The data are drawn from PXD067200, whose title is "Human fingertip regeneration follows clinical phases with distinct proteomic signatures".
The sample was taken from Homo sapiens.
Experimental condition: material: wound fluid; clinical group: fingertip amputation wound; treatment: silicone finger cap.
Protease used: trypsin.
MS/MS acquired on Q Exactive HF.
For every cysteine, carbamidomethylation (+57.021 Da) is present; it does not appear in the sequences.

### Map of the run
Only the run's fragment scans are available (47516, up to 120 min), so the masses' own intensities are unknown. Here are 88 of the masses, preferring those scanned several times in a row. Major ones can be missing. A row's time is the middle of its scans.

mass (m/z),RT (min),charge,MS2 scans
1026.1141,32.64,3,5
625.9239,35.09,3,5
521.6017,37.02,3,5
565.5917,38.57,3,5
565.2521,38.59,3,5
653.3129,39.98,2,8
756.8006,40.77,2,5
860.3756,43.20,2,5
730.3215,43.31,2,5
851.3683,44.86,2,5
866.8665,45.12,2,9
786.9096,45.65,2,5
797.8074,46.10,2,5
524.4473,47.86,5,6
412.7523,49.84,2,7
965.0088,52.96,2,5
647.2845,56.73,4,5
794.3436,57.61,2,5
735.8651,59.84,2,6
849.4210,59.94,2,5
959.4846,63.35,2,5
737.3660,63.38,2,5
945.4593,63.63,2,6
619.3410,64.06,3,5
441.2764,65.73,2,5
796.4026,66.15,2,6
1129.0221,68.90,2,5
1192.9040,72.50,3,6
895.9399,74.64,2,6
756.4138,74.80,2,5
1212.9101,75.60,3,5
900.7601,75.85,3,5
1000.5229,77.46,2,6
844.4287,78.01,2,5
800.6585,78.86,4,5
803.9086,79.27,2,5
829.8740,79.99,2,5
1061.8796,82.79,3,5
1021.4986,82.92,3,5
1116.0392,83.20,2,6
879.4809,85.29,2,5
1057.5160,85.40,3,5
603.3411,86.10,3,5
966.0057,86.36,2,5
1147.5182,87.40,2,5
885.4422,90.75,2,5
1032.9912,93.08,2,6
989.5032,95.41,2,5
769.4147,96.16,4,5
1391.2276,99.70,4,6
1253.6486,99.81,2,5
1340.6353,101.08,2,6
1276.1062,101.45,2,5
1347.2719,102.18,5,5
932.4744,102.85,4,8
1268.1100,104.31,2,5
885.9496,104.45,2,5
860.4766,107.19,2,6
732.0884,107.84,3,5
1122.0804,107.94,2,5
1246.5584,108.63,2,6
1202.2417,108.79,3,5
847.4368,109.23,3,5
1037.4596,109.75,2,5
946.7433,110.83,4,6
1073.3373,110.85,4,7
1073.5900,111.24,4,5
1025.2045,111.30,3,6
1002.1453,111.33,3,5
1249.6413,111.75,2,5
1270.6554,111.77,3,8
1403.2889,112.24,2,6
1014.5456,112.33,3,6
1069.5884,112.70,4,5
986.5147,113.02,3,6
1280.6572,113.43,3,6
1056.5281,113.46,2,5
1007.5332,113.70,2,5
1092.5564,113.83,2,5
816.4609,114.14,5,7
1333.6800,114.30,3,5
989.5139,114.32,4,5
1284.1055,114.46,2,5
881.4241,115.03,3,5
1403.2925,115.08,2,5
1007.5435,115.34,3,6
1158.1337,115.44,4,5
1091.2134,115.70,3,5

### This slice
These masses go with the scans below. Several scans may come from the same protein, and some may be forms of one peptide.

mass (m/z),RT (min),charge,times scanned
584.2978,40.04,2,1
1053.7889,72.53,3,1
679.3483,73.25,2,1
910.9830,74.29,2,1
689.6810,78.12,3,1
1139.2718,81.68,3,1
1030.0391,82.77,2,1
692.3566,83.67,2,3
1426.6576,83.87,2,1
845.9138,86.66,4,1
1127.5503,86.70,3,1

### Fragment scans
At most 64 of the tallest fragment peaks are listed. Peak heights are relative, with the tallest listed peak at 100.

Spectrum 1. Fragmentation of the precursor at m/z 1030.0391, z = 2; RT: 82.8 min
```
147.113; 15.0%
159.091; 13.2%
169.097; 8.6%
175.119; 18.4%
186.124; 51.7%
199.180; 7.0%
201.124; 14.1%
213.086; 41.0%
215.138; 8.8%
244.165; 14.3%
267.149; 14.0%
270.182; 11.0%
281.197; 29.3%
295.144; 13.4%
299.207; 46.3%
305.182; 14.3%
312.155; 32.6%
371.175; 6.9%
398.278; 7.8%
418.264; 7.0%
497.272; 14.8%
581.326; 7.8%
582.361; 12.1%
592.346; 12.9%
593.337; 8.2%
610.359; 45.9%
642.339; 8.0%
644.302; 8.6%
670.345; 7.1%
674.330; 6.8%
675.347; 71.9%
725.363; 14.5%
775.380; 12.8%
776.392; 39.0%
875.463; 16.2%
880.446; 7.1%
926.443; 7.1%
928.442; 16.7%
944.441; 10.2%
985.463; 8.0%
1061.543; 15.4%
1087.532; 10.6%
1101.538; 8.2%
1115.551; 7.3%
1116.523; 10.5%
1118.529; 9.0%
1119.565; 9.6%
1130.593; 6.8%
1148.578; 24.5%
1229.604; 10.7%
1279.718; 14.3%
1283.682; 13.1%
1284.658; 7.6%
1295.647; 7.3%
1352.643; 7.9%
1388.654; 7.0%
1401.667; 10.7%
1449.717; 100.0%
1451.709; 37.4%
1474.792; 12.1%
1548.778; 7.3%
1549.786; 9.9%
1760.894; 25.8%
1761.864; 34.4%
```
Explained peaks: y1 = 147.113; Imm-W = 159.091; b2-NH3 = 169.097; b2 = 186.124; y2-NH3 = 201.124; internal-PD = 213.086; b3-H2O = 281.197; b3 = 299.207; y3 = 305.182; internal-PDV = 312.155; internal-PCI = 371.175; y4 = 418.264; a6 = 582.361; b6-H2O = 592.346; b6-NH3 = 593.337; b6 = 610.359; b12++ = 642.339; internal-PGFSWV = 674.330; y6 = 675.347; y13++ = 725.363; y7 = 776.392; y8 = 875.463; y9 = 1061.543; y10 = 1148.578; b12 = 1283.682; y11 = 1295.647; y13 = 1449.717; y14 = 1548.778; y14 M+1 = 1549.786
Sequence: GKIPDVPGFSWVTPCISAK (prob. 99%)
Source protein: Arginase-1 (ARG1, P05089)

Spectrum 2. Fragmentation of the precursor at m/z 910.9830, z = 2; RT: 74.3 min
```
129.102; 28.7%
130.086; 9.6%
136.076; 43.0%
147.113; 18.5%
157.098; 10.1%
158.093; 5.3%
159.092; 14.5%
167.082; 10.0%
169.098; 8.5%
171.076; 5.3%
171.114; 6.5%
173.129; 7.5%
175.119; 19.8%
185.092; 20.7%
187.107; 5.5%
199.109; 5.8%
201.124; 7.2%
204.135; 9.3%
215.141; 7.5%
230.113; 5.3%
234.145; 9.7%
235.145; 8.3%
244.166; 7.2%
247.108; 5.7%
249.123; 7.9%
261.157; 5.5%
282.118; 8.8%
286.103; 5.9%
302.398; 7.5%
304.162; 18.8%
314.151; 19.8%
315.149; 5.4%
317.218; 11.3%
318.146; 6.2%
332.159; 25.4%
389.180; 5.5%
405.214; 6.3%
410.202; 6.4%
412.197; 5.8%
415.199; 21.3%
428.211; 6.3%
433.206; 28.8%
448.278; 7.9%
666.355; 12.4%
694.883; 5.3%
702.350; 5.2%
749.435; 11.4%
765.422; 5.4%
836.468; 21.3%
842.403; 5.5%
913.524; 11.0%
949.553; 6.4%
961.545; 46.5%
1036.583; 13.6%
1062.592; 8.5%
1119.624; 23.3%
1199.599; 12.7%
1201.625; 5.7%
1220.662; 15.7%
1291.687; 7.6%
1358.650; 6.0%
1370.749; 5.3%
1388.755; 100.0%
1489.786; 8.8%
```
Explained peaks: Imm-Y = 136.076; a2 = 157.098; y1-NH3 = 158.093; b2-H2O = 167.082; internal-PA = 169.098; internal-GL = 171.114; y1 = 175.119; b2 = 185.092; internal-TP = 199.109; internal-LT = 215.141; internal-ATG = 230.113; internal-FT = 249.123; a3 = 304.162; b3-H2O = 314.151; b3 = 332.159; a4 = 405.214; b4-H2O = 415.199; internal-PATGT = 428.211; b4 = 433.206; y6 = 666.355; y14++ = 694.883; b7 = 702.350; y7 = 765.422; b9-H2O = 842.403; y9 = 961.545; y10 = 1062.592; y11 = 1119.624; y12 = 1220.662; y13 = 1291.687; y14-H2O = 1370.749; y14 = 1388.755; y15 = 1489.786
Sequence: PSFTPATGTPVVGGLTYR (prob. 99%)
Source protein: Arginase-1 (ARG1, P05089)

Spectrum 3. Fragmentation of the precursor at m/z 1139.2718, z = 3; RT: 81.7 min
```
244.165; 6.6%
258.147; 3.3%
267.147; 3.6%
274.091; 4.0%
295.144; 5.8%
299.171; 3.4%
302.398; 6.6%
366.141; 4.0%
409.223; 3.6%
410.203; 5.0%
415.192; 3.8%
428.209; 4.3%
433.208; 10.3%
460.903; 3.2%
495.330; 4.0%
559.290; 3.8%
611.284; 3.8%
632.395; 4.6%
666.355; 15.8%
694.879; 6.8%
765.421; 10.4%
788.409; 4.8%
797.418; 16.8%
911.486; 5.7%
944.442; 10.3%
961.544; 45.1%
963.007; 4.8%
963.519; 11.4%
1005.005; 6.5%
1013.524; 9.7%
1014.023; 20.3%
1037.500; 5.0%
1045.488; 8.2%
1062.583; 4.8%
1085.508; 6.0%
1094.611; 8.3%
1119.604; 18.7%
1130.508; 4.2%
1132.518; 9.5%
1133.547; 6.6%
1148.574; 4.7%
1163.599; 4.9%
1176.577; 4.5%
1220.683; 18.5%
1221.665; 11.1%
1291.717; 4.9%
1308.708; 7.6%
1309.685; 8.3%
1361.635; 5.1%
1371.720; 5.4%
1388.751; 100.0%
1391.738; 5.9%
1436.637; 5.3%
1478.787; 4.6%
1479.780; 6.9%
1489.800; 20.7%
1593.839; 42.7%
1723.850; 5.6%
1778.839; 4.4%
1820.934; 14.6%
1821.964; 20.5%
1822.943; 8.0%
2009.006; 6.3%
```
Explained peaks: internal-PSFT = 433.208; b5 = 632.395; y6 = 666.355; y14++ = 694.879; y7 = 765.421; b14-H2O++ = 788.409; b14++ = 797.418; y9 = 961.544; b17++ = 963.007; b18-NH3++ = 1005.005; b18++ = 1013.524; b18++ M+1 = 1014.023; y10 = 1062.583; b9 = 1094.611; y11 = 1119.604; y12 = 1220.683; y13 = 1291.717; b11 = 1308.708; y14-NH3 = 1371.720; y14 = 1388.751; b13 = 1478.787; b29-NH3++ = 1479.780; y15 = 1489.800; b14 = 1593.839; y18 = 1820.934; b18-NH3 = 2009.006
Sequence: KRPIHLSFDVDGLDPSFTPATGTPVVGGLTYR selected as M+2 (prob. 90%)
Source protein: Arginase-1 (ARG1, P05089)

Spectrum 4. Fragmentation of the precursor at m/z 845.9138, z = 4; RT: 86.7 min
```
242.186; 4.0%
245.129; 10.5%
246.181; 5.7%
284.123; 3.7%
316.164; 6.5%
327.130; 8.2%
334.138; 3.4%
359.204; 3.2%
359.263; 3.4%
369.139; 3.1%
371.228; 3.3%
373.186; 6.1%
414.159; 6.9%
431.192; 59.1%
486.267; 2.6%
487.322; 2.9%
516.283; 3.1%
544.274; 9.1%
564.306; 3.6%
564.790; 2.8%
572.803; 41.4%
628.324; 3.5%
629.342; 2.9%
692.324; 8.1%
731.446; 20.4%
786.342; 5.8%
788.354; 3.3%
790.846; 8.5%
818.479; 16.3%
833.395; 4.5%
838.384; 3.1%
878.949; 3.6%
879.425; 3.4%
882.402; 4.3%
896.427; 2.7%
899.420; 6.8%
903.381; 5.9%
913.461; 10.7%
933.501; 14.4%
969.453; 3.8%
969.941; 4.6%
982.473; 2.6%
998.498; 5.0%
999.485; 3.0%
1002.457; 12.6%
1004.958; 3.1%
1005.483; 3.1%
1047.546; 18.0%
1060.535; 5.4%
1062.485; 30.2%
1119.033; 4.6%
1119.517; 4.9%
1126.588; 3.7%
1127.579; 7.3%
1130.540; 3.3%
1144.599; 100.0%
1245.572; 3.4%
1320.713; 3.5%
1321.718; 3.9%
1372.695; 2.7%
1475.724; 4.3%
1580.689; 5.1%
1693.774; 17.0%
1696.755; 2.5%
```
Explained peaks: b2 = 242.186; internal-PF = 245.129; y2 = 246.181; internal-PFA = 316.164; internal-PND = 327.130; internal-FAD = 334.138; y3 = 359.263; b3 = 371.228; internal-PFQ = 373.186; internal-PNDS = 414.159; internal-PFAD = 431.192; internal-PFQI = 486.267; y4 = 487.322; internal-PFADI = 544.274; y10++ = 572.803; b5 = 628.324; y11++ = 629.342; y6 = 731.446; b6 = 788.354; b13++ = 790.846; y7 = 818.479; b14-H2O++ = 838.384; b7 = 903.381; y8 = 933.501; b16++ = 969.453; b8 = 1002.457; b17++ = 1004.958; y9 = 1047.546; b18++ = 1062.485; b19++ = 1119.033; y10-H2O = 1126.588; y10-NH3 = 1127.579; b9 = 1130.540; y10 = 1144.599; b10 = 1245.572; y12 = 1372.695; b13 = 1580.689; b14 = 1693.774
Sequence: LKEQECDVKDYGDLPFADIPNDSPFQIVK (prob. 99%)
Source protein: Arginase-1 (ARG1, P05089)

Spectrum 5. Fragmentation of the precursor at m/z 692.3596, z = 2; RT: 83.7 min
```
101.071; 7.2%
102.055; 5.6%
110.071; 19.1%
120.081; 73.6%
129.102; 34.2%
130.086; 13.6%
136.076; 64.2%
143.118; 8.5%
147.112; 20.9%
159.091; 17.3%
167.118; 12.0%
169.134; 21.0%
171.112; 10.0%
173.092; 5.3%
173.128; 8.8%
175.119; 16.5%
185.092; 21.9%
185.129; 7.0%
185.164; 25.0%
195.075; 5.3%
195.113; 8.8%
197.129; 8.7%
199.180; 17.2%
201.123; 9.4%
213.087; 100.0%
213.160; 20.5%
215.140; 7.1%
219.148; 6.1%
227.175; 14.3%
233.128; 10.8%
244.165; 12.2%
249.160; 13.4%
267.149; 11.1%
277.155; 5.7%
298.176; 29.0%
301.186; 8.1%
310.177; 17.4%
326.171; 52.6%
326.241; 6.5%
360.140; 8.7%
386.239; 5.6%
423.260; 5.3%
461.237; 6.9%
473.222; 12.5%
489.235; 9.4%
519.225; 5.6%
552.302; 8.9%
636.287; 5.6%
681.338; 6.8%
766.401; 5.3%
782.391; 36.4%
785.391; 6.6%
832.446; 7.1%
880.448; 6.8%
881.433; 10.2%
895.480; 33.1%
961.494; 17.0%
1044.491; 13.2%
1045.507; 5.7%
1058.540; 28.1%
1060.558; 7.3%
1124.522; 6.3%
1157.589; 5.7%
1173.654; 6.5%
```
Explained peaks: Imm-E = 102.055; y1-H2O = 129.102; y1-NH3 = 130.086; Imm-Y = 136.076; internal-GL-CO = 143.118; y1 = 147.112; internal-GL = 171.112; a2 = 185.092; b2-H2O = 195.075; internal-IT-H2O = 197.129; b2 = 213.087; internal-IT = 215.140; internal-LY-CO = 249.160; internal-LY = 277.155; a3 = 298.176; y2 = 310.177; b3 = 326.171; internal-TEE = 360.140; y3 = 423.260; a4 = 461.237; internal-ITEE = 473.222; b4 = 489.235; y4 = 552.302; y6 = 782.391; y7 = 895.480; y8 = 1058.540
Sequence: (+26.02)-EGLYITEEIYK (prob. 90%)
Source protein: Arginase-1 (ARG1, P05089)

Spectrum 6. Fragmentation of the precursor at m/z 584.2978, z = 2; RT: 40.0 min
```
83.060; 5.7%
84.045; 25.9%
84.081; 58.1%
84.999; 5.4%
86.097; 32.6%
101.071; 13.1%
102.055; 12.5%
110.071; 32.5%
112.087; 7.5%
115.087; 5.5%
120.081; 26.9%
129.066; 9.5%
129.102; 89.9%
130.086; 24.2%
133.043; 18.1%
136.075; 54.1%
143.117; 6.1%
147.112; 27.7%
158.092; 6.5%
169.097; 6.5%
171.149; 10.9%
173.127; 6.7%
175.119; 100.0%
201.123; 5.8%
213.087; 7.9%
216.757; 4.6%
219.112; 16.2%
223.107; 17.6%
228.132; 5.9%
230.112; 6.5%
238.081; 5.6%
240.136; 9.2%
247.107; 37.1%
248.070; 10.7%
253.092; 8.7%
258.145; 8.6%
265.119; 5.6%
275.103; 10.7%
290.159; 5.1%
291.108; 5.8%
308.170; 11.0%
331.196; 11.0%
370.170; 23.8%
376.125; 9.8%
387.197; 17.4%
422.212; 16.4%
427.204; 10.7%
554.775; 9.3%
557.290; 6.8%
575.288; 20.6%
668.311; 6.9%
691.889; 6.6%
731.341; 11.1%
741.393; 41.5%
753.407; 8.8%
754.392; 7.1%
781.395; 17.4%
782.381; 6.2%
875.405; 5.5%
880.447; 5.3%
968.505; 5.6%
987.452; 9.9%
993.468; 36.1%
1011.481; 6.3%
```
Explained peaks: Imm-L/I = 86.097; Imm-R-NH3 = 112.087; a1 = 129.066; y1-NH3 = 158.092; y1 = 175.119; internal-SGI-H2O = 240.136; b2-H2O = 253.092; internal-SGI = 258.145; y3-NH3 = 370.170; y3 = 387.197; b3 = 427.204; precursor-H2O++ = 575.288; b6 = 668.311; y7 = 741.393; b7 = 781.395; b9 = 993.468
Sequence: (+42.01)-NNRPSGIPDR (prob. 30%)
Source protein: Immunoglobulin lambda variable 3-19 (IGLV3-19, P01714), if the peptide is right

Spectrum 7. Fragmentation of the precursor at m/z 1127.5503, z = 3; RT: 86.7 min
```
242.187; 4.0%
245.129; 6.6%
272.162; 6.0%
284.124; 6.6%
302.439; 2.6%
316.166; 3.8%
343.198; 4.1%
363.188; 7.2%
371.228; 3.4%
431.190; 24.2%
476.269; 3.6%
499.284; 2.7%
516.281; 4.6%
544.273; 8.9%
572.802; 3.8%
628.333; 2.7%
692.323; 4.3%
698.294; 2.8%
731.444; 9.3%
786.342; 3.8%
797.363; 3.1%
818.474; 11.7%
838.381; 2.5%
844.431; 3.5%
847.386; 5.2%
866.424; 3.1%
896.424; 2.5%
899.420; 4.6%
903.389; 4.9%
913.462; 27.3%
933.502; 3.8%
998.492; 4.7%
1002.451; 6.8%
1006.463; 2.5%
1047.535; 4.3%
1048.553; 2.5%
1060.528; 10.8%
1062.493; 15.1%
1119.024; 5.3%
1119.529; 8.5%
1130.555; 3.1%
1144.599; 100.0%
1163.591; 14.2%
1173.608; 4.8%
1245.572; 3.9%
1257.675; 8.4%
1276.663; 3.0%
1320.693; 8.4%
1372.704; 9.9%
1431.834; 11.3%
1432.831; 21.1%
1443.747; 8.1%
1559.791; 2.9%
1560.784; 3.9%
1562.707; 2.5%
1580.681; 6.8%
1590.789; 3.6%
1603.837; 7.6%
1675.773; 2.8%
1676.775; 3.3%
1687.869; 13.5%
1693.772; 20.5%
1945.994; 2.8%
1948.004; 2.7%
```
Same neutral mass as scan 4, at another charge and at about the same time. Recurring here: scan 4's b19++, y6, y7, y8, y9, y10, y10++ and y12.
Explained peaks: b2 = 242.187; internal-PF = 245.129; internal-PFA = 316.166; internal-DVK = 343.198; b3 = 371.228; internal-PFAD = 431.190; b4 = 499.284; internal-PFADI = 544.273; y10++ = 572.802; b5 = 628.333; y6 = 731.444; y7 = 818.474; b14-H2O++ = 838.381; y15++ = 844.431; b14++ = 847.386; b7 = 903.389; y8 = 933.502; b8 = 1002.451; y9 = 1047.535; b18++ = 1062.493; b19++ = 1119.024; b19++ M+1 = 1119.529; b9 = 1130.555; y10 = 1144.599; b10 = 1245.572; y11 = 1257.675; y12 = 1372.704; y13 = 1443.747; b13 = 1580.681; y14 = 1590.789; b14-H2O = 1675.773; b14-NH3 = 1676.775; y15 = 1687.869; b14 = 1693.772
Sequence: LKEQECDVKDYGDLPFADIPNDSPFQIVK (prob. 99%)
Source protein: Arginase-1 (ARG1, P05089)

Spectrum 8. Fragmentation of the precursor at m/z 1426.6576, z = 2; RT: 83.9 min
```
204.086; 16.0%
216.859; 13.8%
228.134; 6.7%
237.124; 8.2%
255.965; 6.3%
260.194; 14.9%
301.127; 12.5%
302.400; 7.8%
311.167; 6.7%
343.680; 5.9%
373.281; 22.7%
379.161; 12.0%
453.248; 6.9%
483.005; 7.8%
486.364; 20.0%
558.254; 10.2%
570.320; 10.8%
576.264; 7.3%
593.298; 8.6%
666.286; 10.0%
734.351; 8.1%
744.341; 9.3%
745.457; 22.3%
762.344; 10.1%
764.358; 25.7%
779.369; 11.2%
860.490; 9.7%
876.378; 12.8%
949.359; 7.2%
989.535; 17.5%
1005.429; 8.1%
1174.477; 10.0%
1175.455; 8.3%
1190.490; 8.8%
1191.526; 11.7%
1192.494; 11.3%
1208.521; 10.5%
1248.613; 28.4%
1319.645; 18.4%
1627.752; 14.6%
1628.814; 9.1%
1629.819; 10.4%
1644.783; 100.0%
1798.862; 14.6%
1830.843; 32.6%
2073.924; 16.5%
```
Explained peaks: y2 = 260.194; internal-NW = 301.127; y3 = 373.281; internal-YTN = 379.161; y4 = 486.364; b5-NH3 = 576.264; b5 = 593.298; y6 = 745.457; b6-NH3 = 762.344; b6 = 779.369; y7 = 860.490; b7-NH3 = 876.378; y8 = 989.535; b8-NH3 = 1005.429; b10-H2O = 1190.490; b10 = 1208.521; y11 = 1248.613; y12 = 1319.645; y15-NH3 = 1627.752; y15 = 1644.783; y17 = 1830.843; y19 = 2073.924
Sequence: LTYTNWNEGEPNNAGSDEDCVLLLK (prob. 99%)
Source protein: Mannose-binding protein C (MBL2, P11226)

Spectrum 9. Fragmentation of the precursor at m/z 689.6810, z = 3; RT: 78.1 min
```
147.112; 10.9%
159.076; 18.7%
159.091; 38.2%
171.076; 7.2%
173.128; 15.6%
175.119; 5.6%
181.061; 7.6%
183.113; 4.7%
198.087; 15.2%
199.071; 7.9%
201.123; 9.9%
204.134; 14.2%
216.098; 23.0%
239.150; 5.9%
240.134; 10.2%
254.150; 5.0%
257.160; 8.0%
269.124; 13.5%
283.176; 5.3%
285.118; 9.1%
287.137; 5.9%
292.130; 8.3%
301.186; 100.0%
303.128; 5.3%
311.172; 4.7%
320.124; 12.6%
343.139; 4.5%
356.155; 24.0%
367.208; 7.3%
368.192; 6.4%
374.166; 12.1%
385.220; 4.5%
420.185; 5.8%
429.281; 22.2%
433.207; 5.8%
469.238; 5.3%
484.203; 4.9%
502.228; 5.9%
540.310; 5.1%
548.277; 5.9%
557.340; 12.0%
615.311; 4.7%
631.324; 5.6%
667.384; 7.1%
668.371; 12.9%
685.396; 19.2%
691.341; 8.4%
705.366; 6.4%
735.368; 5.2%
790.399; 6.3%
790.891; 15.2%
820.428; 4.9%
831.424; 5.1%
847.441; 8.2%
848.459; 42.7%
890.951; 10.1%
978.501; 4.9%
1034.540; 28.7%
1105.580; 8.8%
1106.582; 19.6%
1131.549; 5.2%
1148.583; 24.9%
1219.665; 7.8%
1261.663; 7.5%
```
Explained peaks: y1 = 147.112; b2 = 159.076; Imm-W = 159.091; internal-SI-CO = 173.128; internal-IS(-18.01) = 183.113; internal-SQ-H2O = 198.087; internal-SI = 201.123; y2 = 204.134; internal-SQ = 216.098; internal-QK = 257.160; b3-H2O = 269.124; y3-H2O = 283.176; internal-SQS-H2O = 285.118; b3 = 287.137; internal-YQ = 292.130; y3 = 301.186; internal-SQS = 303.128; internal-S(-18.01)SY = 320.124; b4-H2O = 356.155; b4 = 374.166; internal-QQK = 385.220; internal-YQQ = 420.185; y4 = 429.281; internal-IS(-18.01)SY = 433.207; b5-H2O = 469.238; y5-NH3 = 540.310; internal-YQQK = 548.277; y5 = 557.340; y6-NH3 = 668.371; y6 = 685.396; y13++ = 790.891; y14++ = 847.441; y7 = 848.459; y15++ = 890.951; y8 = 1034.540; y9-NH3 = 1131.549; y9 = 1148.583; y10 = 1261.663
Sequence: ASQSIS(-18.01)SYLNWYQQKPGK (prob. 45%); alternatively ASQSISS(-18.01)YLNWYQQKPGK (prob. 45%)
These differ only in where the modification sits.
Source protein: Immunoglobulin kappa variable 1-39 (IGKV1-39, P01597)

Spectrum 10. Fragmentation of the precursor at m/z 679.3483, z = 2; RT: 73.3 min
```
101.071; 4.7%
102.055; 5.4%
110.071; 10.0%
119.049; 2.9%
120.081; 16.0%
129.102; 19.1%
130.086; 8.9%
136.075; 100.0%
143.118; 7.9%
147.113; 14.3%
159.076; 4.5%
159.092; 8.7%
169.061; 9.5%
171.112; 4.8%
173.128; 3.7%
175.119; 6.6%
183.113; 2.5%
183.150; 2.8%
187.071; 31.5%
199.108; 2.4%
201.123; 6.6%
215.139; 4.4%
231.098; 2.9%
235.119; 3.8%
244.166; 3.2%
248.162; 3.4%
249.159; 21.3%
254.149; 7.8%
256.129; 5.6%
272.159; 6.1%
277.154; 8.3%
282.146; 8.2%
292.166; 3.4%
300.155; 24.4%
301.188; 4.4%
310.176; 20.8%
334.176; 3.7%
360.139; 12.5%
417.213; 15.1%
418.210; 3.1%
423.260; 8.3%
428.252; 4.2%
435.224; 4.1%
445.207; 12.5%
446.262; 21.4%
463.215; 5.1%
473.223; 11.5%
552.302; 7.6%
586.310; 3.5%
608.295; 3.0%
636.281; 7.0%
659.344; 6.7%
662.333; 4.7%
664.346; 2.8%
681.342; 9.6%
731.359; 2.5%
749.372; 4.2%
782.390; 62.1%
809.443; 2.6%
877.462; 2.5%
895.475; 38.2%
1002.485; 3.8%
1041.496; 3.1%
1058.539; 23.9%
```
Compared with scan 5, this peptide measures about 26.02 Da lighter. Recurring here: scan 5's y1, y2, y3, y4, y6, y7 and y8. Moved by the same mass: scan 5's b3 to 300.155, b4 to 463.215.
Explained peaks: a1 = 102.055; y1-H2O = 129.102; y1-NH3 = 130.086; Imm-Y = 136.075; internal-GL-CO = 143.118; y1 = 147.113; a2 = 159.076; b2-H2O = 169.061; internal-GL = 171.112; b2 = 187.071; internal-IT = 215.139; internal-TE = 231.098; internal-LY-CO = 249.159; a3 = 272.159; internal-LY = 277.154; b3-H2O = 282.146; y2-H2O = 292.166; b3 = 300.155; y2 = 310.176; internal-GLY = 334.176; internal-TEE = 360.139; y3 = 423.260; a4 = 435.224; b4-H2O = 445.207; b4 = 463.215; internal-ITEE = 473.223; y4 = 552.302; y9++ = 586.310; b6-H2O = 659.344; y5 = 681.342; y6 = 782.390; y7-H2O = 877.462; y7 = 895.475; y8 = 1058.539
Sequence: EGLYITEEIYK (prob. 99%)
Source protein: Arginase-1 (ARG1, P05089)

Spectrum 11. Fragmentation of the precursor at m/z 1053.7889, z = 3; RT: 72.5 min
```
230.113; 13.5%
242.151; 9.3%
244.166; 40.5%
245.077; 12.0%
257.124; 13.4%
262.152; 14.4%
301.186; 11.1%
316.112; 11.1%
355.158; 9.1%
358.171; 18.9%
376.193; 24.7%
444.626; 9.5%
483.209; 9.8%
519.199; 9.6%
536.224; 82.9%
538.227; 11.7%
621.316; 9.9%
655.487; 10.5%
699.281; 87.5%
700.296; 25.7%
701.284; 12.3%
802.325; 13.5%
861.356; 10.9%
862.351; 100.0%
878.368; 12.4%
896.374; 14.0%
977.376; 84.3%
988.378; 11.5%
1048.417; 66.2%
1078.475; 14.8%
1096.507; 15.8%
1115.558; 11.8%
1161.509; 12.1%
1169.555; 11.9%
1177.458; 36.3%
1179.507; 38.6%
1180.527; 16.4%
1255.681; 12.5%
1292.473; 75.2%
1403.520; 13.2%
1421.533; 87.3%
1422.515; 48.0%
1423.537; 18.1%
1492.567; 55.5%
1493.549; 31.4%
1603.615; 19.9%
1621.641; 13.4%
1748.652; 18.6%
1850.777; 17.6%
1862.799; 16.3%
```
Explained peaks: internal-TGA = 230.113; internal-ED = 245.077; internal-GAQ = 257.124; y2 = 262.152; internal-AED = 316.112; internal-TGAQ = 358.171; y3 = 376.193; y4-NH3 = 519.199; y4 = 536.224; y5 = 699.281; y6 = 862.351; b10-H2O = 878.368; b10 = 896.374; y7 = 977.376; y8 = 1048.417; b12-H2O = 1078.475; b12 = 1096.507; y9 = 1177.458; b13-NH3 = 1180.527; y10 = 1292.473; y11-H2O = 1403.520; y11 = 1421.533; y12 = 1492.567; y13-NH3 = 1603.615
Sequence: FSGSSSGNTASLTITGAQAEDEADYYCNSR (prob. 90%)
Source protein: Immunoglobulin lambda variable 3-19 (IGLV3-19, P01714)

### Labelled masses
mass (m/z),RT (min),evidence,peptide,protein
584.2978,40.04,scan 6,(+42.01)-NNRPSGIPDR (only a guess),"IGLV3-19, if the peptide is right"
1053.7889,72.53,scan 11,FSGSSSGNTASLTITGAQAEDEADYYCNSR,IGLV3-19
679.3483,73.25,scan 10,EGLYITEEIYK,ARG1
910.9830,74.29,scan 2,PSFTPATGTPVVGGLTYR,ARG1
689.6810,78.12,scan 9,ASQSIS(-18.01)SYLNWYQQKPGK (site uncertain),IGKV1-39
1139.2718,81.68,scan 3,KRPIHLSFDVDGLDPSFTPATGTPVVGGLTYR selected as M+2,ARG1
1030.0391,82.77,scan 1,GKIPDVPGFSWVTPCISAK,ARG1
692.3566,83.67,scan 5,(+26.02)-EGLYITEEIYK,ARG1
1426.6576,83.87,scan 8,LTYTNWNEGEPNNAGSDEDCVLLLK,MBL2
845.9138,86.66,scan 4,LKEQECDVKDYGDLPFADIPNDSPFQIVK,ARG1
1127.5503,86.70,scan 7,LKEQECDVKDYGDLPFADIPNDSPFQIVK,ARG1

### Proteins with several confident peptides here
- Scans 1, 2, 3, 4, 5, 7 and 10: 5 peptides of Arginase-1 (ARG1, P05089). These scans cover residues 40-68, 154-172 and 224-266 of its 322 residues.